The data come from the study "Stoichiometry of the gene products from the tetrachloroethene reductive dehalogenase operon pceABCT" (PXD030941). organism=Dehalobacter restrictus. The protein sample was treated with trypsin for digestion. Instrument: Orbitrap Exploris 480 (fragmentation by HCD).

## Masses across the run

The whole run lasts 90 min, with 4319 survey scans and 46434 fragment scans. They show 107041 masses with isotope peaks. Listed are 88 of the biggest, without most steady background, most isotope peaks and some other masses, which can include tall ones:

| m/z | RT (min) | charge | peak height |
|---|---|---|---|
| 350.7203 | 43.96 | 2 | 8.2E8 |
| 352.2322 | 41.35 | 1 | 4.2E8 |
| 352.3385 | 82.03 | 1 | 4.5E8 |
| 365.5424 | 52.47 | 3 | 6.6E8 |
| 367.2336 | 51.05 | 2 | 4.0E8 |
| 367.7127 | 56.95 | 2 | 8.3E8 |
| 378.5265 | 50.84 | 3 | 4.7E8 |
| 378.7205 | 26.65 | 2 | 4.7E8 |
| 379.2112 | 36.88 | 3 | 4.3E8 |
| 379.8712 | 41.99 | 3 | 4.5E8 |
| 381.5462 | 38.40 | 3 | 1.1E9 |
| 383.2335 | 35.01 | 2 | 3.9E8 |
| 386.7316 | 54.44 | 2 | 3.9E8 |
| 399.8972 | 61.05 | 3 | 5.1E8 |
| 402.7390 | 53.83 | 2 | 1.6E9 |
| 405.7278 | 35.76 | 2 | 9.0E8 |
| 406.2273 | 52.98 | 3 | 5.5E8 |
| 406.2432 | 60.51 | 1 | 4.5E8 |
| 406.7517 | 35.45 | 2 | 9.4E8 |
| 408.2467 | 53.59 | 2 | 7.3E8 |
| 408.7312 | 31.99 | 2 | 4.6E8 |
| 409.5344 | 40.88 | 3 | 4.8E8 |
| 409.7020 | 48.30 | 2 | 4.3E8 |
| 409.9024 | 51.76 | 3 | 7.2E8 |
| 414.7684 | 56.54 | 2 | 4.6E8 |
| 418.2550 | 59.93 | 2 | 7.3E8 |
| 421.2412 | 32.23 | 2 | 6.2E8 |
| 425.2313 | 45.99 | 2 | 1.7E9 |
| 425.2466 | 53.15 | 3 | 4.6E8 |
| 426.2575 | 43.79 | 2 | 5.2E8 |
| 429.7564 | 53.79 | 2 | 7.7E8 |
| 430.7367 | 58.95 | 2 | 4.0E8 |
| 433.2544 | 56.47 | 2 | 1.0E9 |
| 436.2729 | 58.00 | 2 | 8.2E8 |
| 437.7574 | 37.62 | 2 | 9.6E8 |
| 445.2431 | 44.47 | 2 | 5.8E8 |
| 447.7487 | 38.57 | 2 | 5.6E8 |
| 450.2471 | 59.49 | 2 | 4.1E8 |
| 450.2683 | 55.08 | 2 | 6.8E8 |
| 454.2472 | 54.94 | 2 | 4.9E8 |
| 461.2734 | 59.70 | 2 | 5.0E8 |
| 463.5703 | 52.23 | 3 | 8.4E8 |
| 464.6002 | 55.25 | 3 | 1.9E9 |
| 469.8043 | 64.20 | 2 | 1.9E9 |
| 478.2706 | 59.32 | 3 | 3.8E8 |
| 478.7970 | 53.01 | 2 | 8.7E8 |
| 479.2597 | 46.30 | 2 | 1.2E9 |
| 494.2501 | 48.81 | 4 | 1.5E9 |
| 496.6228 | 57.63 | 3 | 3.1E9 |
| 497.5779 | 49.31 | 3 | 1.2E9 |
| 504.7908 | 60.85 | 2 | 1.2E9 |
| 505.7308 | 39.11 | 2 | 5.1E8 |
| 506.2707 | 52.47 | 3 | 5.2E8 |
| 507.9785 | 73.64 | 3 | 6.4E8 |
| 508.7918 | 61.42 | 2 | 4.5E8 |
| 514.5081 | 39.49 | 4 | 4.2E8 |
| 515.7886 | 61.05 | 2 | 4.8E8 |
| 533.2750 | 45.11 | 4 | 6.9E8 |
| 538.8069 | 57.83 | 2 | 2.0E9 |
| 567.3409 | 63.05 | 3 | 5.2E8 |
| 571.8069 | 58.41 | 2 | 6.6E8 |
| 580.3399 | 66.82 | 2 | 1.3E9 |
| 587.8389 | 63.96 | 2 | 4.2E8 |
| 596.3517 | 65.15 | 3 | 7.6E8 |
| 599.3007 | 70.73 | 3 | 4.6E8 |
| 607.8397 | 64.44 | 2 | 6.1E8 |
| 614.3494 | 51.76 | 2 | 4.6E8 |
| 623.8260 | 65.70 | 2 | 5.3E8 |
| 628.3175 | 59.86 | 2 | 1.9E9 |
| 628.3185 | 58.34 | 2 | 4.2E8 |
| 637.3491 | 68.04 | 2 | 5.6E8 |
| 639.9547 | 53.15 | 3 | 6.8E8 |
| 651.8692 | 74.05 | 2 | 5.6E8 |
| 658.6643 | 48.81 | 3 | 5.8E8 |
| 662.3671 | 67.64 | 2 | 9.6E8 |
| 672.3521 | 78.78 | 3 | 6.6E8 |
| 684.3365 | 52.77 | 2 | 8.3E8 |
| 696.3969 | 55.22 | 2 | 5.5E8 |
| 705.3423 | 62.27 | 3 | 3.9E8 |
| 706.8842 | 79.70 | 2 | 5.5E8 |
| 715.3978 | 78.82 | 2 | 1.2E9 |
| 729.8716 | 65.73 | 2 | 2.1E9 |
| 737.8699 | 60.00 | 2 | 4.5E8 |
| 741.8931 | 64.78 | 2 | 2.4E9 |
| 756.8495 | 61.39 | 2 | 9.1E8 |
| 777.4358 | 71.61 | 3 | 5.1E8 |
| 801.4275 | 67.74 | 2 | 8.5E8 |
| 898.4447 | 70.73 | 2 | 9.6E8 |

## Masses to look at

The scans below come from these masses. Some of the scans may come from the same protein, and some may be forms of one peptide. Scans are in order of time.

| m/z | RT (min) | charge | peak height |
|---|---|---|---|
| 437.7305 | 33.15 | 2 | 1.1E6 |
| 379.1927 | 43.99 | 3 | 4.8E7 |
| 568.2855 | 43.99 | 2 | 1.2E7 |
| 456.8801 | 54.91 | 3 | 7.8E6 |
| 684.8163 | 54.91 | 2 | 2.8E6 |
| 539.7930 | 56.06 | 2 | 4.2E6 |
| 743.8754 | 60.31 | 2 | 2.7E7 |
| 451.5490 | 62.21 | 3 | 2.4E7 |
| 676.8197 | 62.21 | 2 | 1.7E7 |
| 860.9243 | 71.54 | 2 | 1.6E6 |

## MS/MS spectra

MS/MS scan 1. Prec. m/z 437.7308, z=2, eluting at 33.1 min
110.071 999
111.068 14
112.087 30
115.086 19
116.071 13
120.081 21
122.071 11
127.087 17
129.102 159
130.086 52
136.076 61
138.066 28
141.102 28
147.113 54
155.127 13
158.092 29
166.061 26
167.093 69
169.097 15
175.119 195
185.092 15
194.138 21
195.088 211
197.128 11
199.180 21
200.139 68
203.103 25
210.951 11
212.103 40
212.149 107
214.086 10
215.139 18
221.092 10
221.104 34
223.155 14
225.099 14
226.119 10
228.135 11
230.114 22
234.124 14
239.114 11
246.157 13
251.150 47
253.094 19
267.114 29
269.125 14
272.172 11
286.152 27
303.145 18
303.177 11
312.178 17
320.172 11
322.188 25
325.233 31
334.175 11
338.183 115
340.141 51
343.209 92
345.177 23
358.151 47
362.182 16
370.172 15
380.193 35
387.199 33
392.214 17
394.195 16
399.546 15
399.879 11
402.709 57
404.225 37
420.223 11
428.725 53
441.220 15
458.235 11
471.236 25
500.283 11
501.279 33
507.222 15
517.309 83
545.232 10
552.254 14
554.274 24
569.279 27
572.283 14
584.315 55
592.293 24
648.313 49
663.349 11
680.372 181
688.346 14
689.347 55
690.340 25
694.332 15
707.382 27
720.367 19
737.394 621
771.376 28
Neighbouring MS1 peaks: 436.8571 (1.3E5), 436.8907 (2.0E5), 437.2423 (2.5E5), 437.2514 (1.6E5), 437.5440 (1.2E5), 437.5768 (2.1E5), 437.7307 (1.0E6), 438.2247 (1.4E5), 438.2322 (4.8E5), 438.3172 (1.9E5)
Top hit: HGYLTQR
Estimated probability: 0.99
Fragment annotation:
110.071 → imm H
112.087 → imm R-NH3
136.076 → imm Y
158.092 → y1-NH3
167.093 → a2
175.119 → y1
195.088 → b2
197.128 → internal LT-H2O
212.103 → internal TQ-H2O
215.139 → internal LT
221.092 → internal GY
230.114 → internal TQ
286.152 → y2-NH3
303.177 → y2
334.175 → internal GYL
340.141 → b3-H2O
358.151 → b3
387.199 → y3-NH3
404.225 → y3
428.725 → parent-H2O(2+)
471.236 → b4
500.283 → y4-NH3
517.309 → y4
554.274 → b5-H2O
572.283 → b5
663.349 → y5-NH3
680.372 → y5
720.367 → y6-NH3
737.394 → y6

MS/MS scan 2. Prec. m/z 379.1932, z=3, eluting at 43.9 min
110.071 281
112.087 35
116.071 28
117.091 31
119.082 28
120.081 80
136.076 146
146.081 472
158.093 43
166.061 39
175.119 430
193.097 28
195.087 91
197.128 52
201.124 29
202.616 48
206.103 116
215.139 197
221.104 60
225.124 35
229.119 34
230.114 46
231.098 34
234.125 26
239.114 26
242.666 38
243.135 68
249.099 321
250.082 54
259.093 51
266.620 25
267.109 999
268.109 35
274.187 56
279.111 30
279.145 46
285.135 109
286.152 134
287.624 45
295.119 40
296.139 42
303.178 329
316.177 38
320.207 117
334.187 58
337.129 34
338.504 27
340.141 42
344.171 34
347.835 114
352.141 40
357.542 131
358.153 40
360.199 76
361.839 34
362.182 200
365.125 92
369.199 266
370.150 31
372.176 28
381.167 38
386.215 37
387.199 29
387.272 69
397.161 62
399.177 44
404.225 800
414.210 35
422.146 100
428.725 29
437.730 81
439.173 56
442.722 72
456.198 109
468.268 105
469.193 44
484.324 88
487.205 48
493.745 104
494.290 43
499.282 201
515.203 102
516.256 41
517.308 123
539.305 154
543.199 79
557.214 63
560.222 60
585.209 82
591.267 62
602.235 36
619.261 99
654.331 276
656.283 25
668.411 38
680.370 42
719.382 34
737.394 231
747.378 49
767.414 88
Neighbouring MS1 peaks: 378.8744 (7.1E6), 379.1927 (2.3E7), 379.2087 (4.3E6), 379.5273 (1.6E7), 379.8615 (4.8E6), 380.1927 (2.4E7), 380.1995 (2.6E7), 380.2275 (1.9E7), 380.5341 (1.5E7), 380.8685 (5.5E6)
Compared with scan 1, the neutral mass is about 261.11 Da heavier. Recurring here: that scan's y1, y2, y3, y4, y5 and y6. Shifted by that mass: that scan's b2 to 456.198 (b4 here), b3 to 619.261 (b5 here).
Top hit: NFHGYLTQR
Estimated probability: 0.99
Fragment annotation:
110.071 → imm H
112.087 → imm R-NH3
120.081 → imm F
136.076 → imm Y
158.093 → y1-NH3
175.119 → y1
202.616 → y3(2+)
234.125 → a2
286.152 → y2-NH3
303.178 → y2
358.153 → internal HGY
360.199 → y6-H2O(2+)
369.199 → y6(2+)
381.167 → b3-H2O
386.215 → y3-H2O
387.199 → y3-NH3
399.177 → b3
404.225 → y3
428.725 → y7-H2O(2+)
437.730 → y7(2+)
439.173 → b4-NH3
456.198 → b4
517.308 → y4
591.267 → a5
602.235 → b5-NH3
619.261 → b5
680.370 → y5
719.382 → y6-H2O
737.394 → y6

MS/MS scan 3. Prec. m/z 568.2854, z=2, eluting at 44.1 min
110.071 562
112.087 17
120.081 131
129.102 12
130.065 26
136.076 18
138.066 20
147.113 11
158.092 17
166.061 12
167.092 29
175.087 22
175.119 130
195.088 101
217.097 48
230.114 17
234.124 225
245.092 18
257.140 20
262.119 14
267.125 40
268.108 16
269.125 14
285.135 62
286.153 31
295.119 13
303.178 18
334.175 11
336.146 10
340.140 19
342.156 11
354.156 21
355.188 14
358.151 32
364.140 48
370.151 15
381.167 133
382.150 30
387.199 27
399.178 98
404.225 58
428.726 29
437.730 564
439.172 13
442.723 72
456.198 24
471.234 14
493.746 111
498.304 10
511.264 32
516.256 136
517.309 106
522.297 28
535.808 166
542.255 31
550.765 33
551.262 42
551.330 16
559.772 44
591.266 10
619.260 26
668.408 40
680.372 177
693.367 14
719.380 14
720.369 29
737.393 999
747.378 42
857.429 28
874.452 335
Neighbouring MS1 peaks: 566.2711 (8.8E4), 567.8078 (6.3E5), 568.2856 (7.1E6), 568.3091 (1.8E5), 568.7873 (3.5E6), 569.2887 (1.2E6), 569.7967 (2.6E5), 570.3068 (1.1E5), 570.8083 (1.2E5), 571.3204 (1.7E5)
The same neutral mass as scan 2, at another charge and at about the same time. Shared peaks include that scan's b5, y1, y2, y3, y4, y5, y6 and y7(2+).
Top hit: NFHGYLTQR
Estimated probability: 0.99
Fragment annotation:
110.071 → imm H
112.087 → imm R-NH3
120.081 → imm F
136.076 → imm Y
158.092 → y1-NH3
167.092 → internal HG-CO
175.119 → y1
195.088 → internal HG
230.114 → internal TQ
234.124 → a2
245.092 → b2-NH3
257.140 → internal FH-CO
262.119 → b2
285.135 → internal FH
286.153 → y2-NH3
303.178 → y2
334.175 → internal GYL
342.156 → internal FHG
358.151 → internal HGY
381.167 → b3-H2O
382.150 → b3-NH3
387.199 → y3-NH3
399.178 → b3
404.225 → y3
428.726 → y7-H2O(2+)
437.730 → y7(2+)
439.172 → b4-NH3
456.198 → b4
471.234 → internal HGYL
511.264 → y8(2+)
517.309 → y4
559.772 → parent-NH3(2+)
591.266 → a5
619.260 → b5
680.372 → y5
719.380 → y6-H2O
720.369 → y6-NH3
737.393 → y6
857.429 → y7-NH3
874.452 → y7

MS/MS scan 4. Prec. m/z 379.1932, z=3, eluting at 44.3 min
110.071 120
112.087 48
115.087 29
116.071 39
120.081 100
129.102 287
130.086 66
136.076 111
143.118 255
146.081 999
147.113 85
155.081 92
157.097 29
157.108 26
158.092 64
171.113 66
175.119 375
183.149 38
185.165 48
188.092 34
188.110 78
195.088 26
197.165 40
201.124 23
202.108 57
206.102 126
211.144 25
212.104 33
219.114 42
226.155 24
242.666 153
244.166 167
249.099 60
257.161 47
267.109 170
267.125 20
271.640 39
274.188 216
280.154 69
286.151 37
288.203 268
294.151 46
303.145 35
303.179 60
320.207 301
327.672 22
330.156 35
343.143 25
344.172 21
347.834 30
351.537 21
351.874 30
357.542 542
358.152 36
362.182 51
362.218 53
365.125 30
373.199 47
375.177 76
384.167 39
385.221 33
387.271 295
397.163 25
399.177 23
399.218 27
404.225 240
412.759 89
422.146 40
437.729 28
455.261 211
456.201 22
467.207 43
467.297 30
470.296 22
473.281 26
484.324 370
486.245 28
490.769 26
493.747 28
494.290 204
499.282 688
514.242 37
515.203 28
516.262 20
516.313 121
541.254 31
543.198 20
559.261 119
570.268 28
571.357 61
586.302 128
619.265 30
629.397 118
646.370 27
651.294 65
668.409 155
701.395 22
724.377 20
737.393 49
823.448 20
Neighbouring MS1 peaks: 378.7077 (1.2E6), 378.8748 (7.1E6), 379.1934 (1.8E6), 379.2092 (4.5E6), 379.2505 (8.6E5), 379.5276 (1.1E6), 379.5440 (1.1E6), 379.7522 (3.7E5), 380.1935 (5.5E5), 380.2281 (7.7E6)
The same precursor as scan 2 and at about the same time. The peaks in common include scan 2's b3, b4, b5, y1, y2, y3, y6 and y7(2+).
Top hit: NFHGYLTQR
Estimated probability: 0.90
Fragment annotation:
110.071 → imm H
112.087 → imm R-NH3
120.081 → imm F
136.076 → imm Y
157.108 → y1-H2O
158.092 → y1-NH3
175.119 → y1
286.151 → y2-NH3
303.179 → y2
399.177 → b3
404.225 → y3
437.729 → y7(2+)
456.201 → b4
619.265 → b5
737.393 → y6
Likely interfering peptide: M[Oxidation]YRPSPLVR/3 at m/z 378.87, with y2 274.188, y3 387.271, b3 467.207, y4 484.324, y5 571.357, b5 651.294, y6 668.409

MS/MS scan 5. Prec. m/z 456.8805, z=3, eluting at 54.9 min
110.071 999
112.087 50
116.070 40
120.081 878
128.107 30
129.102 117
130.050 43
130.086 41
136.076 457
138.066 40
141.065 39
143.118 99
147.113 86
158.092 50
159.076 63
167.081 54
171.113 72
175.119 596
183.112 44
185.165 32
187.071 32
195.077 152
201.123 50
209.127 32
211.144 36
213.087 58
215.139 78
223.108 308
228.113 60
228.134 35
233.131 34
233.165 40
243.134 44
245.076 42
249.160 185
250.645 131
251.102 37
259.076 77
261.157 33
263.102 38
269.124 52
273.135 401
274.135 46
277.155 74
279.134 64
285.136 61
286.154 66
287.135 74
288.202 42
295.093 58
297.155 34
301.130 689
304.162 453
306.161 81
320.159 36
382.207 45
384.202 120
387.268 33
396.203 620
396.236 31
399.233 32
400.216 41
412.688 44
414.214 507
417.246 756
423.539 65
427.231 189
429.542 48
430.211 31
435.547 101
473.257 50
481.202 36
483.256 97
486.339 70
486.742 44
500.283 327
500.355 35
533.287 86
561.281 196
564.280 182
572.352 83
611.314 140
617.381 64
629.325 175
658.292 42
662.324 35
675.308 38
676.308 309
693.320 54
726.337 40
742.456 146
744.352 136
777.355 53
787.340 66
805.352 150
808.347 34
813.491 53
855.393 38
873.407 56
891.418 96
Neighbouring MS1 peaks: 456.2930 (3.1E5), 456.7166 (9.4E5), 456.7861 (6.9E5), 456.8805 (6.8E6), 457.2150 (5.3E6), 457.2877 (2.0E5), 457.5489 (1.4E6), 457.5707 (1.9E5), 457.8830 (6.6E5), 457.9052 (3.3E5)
Top hit: HYLFDEM[Oxidation]LER
Estimated probability: 0.99
Fragment annotation:
110.071 → imm H
112.087 → imm R-NH3
120.081 → imm F
136.076 → imm Y
158.092 → y1-NH3
175.119 → y1
209.127 → y3(2+)
215.139 → internal LE-CO
233.165 → internal LF-CO
243.134 → internal LE
245.076 → internal DE
249.160 → internal YL-CO
261.157 → internal LF
263.102 → internal FD
273.135 → a2
277.155 → internal YL
286.154 → y2-H2O
287.135 → y2-NH3
301.130 → b2
304.162 → y2
396.203 → b3-H2O
399.233 → y3-H2O
400.216 → y3-NH3
414.214 → b3
417.246 → y3
435.547 → parent-CH4SO(3+)
500.283 → y4-CH4SO
533.287 → a4
561.281 → b4
564.280 → y4
629.325 → y5-CH4SO
658.292 → b5-H2O
675.308 → y5-H2O
676.308 → b5
693.320 → y5
744.352 → y6-CH4SO
777.355 → a6
787.340 → b6-H2O
805.352 → b6
808.347 → y6
891.418 → y7-CH4SO

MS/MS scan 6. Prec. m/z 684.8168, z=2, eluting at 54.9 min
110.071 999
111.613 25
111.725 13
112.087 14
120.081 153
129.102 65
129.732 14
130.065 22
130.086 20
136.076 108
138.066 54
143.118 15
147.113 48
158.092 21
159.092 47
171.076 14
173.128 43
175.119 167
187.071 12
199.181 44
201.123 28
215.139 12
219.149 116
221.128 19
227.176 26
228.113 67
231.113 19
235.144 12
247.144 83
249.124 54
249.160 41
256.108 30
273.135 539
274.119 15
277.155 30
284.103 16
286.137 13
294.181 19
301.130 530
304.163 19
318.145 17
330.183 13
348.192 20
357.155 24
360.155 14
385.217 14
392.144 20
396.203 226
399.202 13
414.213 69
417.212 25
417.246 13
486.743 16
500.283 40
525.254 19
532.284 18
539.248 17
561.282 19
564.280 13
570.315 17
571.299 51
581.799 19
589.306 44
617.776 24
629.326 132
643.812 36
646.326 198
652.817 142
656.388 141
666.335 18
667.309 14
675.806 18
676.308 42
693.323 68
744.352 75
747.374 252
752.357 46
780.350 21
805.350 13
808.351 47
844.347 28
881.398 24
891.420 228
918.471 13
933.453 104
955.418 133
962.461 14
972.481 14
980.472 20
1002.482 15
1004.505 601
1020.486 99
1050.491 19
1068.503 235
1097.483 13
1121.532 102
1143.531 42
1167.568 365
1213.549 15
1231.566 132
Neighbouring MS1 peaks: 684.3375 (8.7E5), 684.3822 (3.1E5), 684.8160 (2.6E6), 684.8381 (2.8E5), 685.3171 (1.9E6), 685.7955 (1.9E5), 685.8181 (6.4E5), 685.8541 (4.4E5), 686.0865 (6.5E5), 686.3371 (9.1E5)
The same neutral mass as scan 5, at another charge and at about the same time. The peaks in common include scan 5's b5, b6, y1, y2, y3, y4, y5 and y6.
Top hit: HYLFDEM[Oxidation]LER
Estimated probability: 0.99
Fragment annotation:
110.071 → imm H
112.087 → imm R-NH3
120.081 → imm F
136.076 → imm Y
158.092 → y1-NH3
175.119 → y1
249.160 → internal YL-CO
273.135 → a2
277.155 → internal YL
301.130 → b2
304.163 → y2
392.144 → internal FDE
396.203 → b3-H2O
414.213 → b3
417.246 → y3
500.283 → y4-CH4SO
539.248 → internal YLFD
561.282 → b4
564.280 → y4
629.326 → y5-CH4SO
652.817 → parent-CH4SO(2+)
675.806 → parent-H2O(2+)
676.308 → b5
693.323 → y5
744.352 → y6-CH4SO
805.350 → b6
808.351 → y6
891.420 → y7-CH4SO
955.418 → y7
1004.505 → y8-CH4SO
1050.491 → y8-H2O
1068.503 → y8
1167.568 → y9-CH4SO
1213.549 → y9-H2O
1231.566 → y9
Likely interfering peptide: VFTSWTGGGAAASR/2 at m/z 684.34, with b2 247.144, b3 348.192, y6 532.284, y7 589.306, y8 646.326, y9 747.374, y10 933.453, y11 1020.486, y12 1121.532

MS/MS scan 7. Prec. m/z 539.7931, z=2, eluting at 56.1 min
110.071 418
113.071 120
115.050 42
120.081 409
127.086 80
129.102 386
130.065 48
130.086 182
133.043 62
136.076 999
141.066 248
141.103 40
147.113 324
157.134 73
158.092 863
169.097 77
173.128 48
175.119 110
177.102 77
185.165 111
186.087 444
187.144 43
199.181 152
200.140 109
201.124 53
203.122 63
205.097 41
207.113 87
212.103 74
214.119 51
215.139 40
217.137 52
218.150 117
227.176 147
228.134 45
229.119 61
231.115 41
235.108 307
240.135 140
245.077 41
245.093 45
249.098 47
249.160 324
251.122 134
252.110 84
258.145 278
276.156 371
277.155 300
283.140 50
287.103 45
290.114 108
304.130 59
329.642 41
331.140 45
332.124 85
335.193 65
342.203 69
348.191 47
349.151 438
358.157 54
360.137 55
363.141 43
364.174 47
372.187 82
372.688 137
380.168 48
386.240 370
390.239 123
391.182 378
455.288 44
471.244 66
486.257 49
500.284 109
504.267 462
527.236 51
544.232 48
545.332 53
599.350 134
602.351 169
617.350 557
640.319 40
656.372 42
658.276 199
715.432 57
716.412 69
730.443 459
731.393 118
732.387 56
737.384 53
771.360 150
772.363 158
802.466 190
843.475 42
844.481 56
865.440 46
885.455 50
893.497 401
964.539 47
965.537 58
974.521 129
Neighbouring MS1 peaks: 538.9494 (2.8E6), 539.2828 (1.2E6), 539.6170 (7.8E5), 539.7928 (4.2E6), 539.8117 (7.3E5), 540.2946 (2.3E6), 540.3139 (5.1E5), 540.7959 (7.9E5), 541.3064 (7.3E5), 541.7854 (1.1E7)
Top hit: NAYLIIDEK
Estimated probability: 0.99
Fragment annotation:
129.102 → y1-H2O
130.086 → y1-NH3
136.076 → imm Y
147.113 → y1
158.092 → a2
186.087 → b2
199.181 → internal LI-CO
201.124 → internal ID-CO
207.113 → internal AY-CO
227.176 → internal LI
229.119 → internal ID
235.108 → internal AY
245.077 → internal DE
249.160 → internal YL-CO
258.145 → y2-H2O
276.156 → y2
277.155 → internal YL
331.140 → b3-H2O
332.124 → b3-NH3
342.203 → internal IID
348.191 → internal AYL
349.151 → b3
390.239 → internal YLI
391.182 → y3
455.288 → internal LIID
471.244 → internal IIDE
486.257 → y4-H2O
504.267 → y4
617.350 → y5
893.497 → y7
964.539 → y8

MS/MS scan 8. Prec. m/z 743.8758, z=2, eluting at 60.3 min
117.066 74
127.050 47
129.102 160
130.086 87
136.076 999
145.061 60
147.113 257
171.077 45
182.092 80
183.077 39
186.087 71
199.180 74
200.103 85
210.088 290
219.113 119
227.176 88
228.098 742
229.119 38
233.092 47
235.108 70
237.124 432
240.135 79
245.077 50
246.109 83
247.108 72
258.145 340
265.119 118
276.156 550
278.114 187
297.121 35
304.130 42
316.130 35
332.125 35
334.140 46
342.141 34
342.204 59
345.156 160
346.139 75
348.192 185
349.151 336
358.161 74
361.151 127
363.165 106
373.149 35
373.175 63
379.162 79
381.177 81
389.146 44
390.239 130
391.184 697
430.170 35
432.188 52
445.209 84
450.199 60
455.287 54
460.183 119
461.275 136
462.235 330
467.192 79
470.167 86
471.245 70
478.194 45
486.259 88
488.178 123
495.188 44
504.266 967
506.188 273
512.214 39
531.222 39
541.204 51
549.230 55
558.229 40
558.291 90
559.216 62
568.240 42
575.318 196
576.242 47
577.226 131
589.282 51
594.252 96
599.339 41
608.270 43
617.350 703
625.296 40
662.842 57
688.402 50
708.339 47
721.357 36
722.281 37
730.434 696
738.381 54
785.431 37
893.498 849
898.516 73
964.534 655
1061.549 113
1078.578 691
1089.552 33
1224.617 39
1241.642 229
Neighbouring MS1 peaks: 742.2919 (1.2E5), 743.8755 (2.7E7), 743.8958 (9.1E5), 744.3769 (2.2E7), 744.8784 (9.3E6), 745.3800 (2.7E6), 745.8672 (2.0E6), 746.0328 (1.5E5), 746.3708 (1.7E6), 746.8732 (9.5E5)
Compared with scan 7, the neutral mass is about 408.17 Da heavier. Shared peaks include scan 7's y1, y2, y3, y4, y5, y7 and y8. Shifted by that mass: that scan's b2 to 594.252 (b6 here).
Top hit: GSTYNAYLIIDEK
Estimated probability: 0.99
Fragment annotation:
117.066 → a2
127.050 → b2-H2O
129.102 → y1-H2O
130.086 → y1-NH3
136.076 → imm Y
145.061 → b2
147.113 → y1
186.087 → internal NA
199.180 → internal LI-CO
227.176 → internal LI
228.098 → b3-H2O
229.119 → internal ID
235.108 → internal AY
237.124 → internal TY-CO
245.077 → internal DE
246.109 → b3
247.108 → internal TY-H2O
258.145 → y2-H2O
265.119 → internal TY
276.156 → y2
278.114 → internal YN
342.204 → internal IID
348.192 → internal AYL
349.151 → internal YNA
358.161 → internal IDE
361.151 → internal TYN-H2O
373.175 → y3-H2O
379.162 → internal TYN
390.239 → internal YLI
391.184 → y3
450.199 → internal TYNA
455.287 → internal LIID
461.275 → internal AYLI
462.235 → internal NAYL
471.245 → internal IIDE
486.259 → y4-H2O
504.266 → y4
506.188 → b5-NH3
512.214 → internal YNAY
576.242 → b6-H2O
577.226 → b6-NH3
594.252 → b6
599.339 → y5-H2O
617.350 → y5
662.842 → y11-H2O(2+)
730.434 → y6
893.498 → y7
964.534 → y8
1061.549 → y9-NH3
1078.578 → y9
1224.617 → y10-NH3
1241.642 → y10

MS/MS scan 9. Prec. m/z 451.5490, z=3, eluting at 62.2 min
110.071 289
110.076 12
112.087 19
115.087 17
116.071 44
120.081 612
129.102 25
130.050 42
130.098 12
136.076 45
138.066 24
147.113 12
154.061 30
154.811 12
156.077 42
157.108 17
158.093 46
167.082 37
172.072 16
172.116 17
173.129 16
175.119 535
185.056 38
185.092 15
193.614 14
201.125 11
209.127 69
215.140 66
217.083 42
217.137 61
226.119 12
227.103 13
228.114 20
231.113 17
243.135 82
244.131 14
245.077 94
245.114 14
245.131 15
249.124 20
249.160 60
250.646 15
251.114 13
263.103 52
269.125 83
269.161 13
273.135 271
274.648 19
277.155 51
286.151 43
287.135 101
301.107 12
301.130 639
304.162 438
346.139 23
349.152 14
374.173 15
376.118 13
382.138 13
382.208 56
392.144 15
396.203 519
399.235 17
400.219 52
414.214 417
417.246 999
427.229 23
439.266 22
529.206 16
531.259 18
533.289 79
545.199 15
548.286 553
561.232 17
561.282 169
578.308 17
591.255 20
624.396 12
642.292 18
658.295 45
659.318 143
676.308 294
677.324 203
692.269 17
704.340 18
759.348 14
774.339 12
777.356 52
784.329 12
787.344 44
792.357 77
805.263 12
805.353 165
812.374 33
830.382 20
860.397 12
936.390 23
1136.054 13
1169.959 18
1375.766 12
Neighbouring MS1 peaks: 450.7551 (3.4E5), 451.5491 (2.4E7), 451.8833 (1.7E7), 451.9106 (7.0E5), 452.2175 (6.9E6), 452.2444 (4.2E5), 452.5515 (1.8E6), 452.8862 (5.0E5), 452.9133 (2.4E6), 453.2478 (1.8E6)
Against scan 6, this peptide measures about 15.99 Da lighter. Recurring here: scan 6's b2, b3, b4, b5, b6, y1, y2 and y3. Moved by the same mass: that scan's y4 to 548.286, y5 to 677.324, y6 to 792.357.
Top hit: HYLFDEMLER
Estimated probability: 0.99
Fragment annotation:
110.071 → imm H
112.087 → imm R-NH3
120.081 → imm F
136.076 → imm Y
157.108 → y1-H2O
158.093 → y1-NH3
175.119 → y1
209.127 → y3(2+)
215.140 → internal LE-CO
217.083 → internal DE-CO
217.137 → internal ML-CO
243.135 → internal LE
245.077 → internal DE
245.131 → internal ML
249.160 → internal YL-CO
263.103 → internal FD
273.135 → a2
274.648 → y4(2+)
277.155 → internal YL
286.151 → y2-H2O
287.135 → y2-NH3
301.130 → b2
304.162 → y2
374.173 → internal EML
376.118 → internal DEM
392.144 → internal FDE
396.203 → b3-H2O
399.235 → y3-H2O
400.219 → y3-NH3
414.214 → b3
417.246 → y3
531.259 → y4-NH3
533.289 → a4
548.286 → y4
561.282 → b4
658.295 → b5-H2O
659.318 → y5-H2O
676.308 → b5
677.324 → y5
774.339 → y6-H2O
777.356 → a6
787.344 → b6-H2O
792.357 → y6
805.353 → b6
936.390 → b7

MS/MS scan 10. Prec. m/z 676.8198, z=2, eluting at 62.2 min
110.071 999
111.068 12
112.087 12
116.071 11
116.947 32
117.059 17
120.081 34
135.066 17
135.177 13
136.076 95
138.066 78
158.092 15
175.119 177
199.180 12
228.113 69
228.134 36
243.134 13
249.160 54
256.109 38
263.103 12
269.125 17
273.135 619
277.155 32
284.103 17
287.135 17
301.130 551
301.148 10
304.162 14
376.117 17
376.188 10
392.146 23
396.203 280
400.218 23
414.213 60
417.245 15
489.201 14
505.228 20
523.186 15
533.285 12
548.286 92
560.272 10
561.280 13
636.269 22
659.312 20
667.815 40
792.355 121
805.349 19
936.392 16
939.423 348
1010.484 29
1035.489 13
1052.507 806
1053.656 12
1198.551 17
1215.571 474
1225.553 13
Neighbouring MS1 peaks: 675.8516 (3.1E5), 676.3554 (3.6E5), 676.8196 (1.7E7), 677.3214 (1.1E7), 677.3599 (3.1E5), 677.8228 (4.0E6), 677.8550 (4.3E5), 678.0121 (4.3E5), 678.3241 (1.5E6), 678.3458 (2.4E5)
Same neutral mass as scan 9, at another charge and at about the same time. The peaks in common include scan 9's b4, b6, b7, y1, y2, y3, y4 and y6.
Top hit: HYLFDEMLER
Estimated probability: 0.99
Fragment annotation:
110.071 → imm H
112.087 → imm R-NH3
120.081 → imm F
136.076 → imm Y
158.092 → y1-NH3
175.119 → y1
243.134 → internal LE
249.160 → internal YL-CO
263.103 → internal FD
273.135 → a2
277.155 → internal YL
287.135 → y2-NH3
301.130 → b2
304.162 → y2
376.117 → internal DEM
376.188 → internal LFD
392.146 → internal FDE
396.203 → b3-H2O
400.218 → y3-NH3
414.213 → b3
417.245 → y3
489.201 → internal DEML
505.228 → internal LFDE
523.186 → internal FDEM
533.285 → a4
548.286 → y4
561.280 → b4
659.312 → y5-H2O
667.815 → parent-H2O(2+)
792.355 → y6
805.349 → b6
936.392 → b7
939.423 → y7
1035.489 → y8-NH3
1052.507 → y8
1198.551 → y9-NH3
1215.571 → y9

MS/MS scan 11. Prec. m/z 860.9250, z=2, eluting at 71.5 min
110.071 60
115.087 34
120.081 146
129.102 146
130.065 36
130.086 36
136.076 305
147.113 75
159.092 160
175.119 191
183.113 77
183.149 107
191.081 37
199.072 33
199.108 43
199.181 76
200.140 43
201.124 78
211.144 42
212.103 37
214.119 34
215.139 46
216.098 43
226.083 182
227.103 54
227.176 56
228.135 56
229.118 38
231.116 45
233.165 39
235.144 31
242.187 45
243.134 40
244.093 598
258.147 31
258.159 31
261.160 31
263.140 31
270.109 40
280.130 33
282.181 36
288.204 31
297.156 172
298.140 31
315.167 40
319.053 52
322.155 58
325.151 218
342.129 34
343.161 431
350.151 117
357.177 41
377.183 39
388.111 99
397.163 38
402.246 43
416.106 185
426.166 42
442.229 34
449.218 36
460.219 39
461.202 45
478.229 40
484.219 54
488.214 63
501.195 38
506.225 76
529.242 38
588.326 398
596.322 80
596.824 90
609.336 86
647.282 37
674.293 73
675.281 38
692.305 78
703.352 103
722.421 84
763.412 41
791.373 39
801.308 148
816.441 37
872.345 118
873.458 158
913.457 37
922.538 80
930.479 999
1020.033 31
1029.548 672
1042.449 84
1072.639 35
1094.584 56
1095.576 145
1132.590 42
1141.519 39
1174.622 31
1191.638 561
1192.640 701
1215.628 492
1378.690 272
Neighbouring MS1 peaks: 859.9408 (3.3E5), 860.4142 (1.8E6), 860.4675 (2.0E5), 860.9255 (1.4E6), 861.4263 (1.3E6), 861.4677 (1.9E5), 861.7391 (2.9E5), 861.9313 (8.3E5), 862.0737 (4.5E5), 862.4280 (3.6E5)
Top hit: ENVYWVGGIDWNIR
Estimated probability: 0.99
Fragment annotation:
136.076 → imm Y
159.092 → imm W
175.119 → y1
200.140 → internal NI-CO
201.124 → internal ID-CO
214.119 → internal NV
216.098 → a2
226.083 → b2-H2O
228.135 → internal NI
229.118 → internal ID
235.144 → internal VY-CO
244.093 → b2
263.140 → internal VY
288.204 → y2
315.167 → a3
322.155 → internal YW-CO
325.151 → b3-H2O
343.161 → b3
350.151 → internal YW
377.183 → internal NVY
402.246 → y3
449.218 → internal VYW
478.229 → a4
488.214 → b4-H2O
506.225 → b4
529.242 → internal IDWN
588.326 → y4
674.293 → b5-H2O
675.281 → b5-NH3
692.305 → b5
703.352 → y5
791.373 → b6
816.441 → y6
873.458 → y7
913.457 → y8-NH3
930.479 → y8
1029.548 → y9
1215.628 → y10
1378.690 → y11

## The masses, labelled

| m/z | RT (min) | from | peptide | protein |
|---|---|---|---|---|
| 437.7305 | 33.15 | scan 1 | HGYLTQR | MBL fold metallo-hydrolase (A0A857DI53) |
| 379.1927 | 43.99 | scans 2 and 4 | NFHGYLTQR | MBL fold metallo-hydrolase (A0A857DI53) |
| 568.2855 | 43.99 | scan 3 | NFHGYLTQR | MBL fold metallo-hydrolase (A0A857DI53) |
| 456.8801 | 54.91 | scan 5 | HYLFDEM[Oxidation]LER | MBL fold metallo-hydrolase (A0A857DI53) |
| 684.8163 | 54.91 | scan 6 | HYLFDEM[Oxidation]LER | MBL fold metallo-hydrolase (A0A857DI53) |
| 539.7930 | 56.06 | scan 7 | NAYLIIDEK | MBL fold metallo-hydrolase (A0A857DI53) |
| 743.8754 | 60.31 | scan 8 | GSTYNAYLIIDEK | MBL fold metallo-hydrolase (A0A857DI53) |
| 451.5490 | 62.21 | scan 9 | HYLFDEMLER | MBL fold metallo-hydrolase (A0A857DI53) |
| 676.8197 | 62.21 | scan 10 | HYLFDEMLER | MBL fold metallo-hydrolase (A0A857DI53) |
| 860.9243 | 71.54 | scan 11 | ENVYWVGGIDWNIR | MBL fold metallo-hydrolase (A0A857DI53) |

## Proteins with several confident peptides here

- Scans 1, 2, 3, 4, 5, 6, 7, 8, 9, 10 and 11: 6 peptides of MBL fold metallo-hydrolase (GQ588_04805, A0A857DI53). These scans cover residues 11-46 and 55-64 of its 390 residues.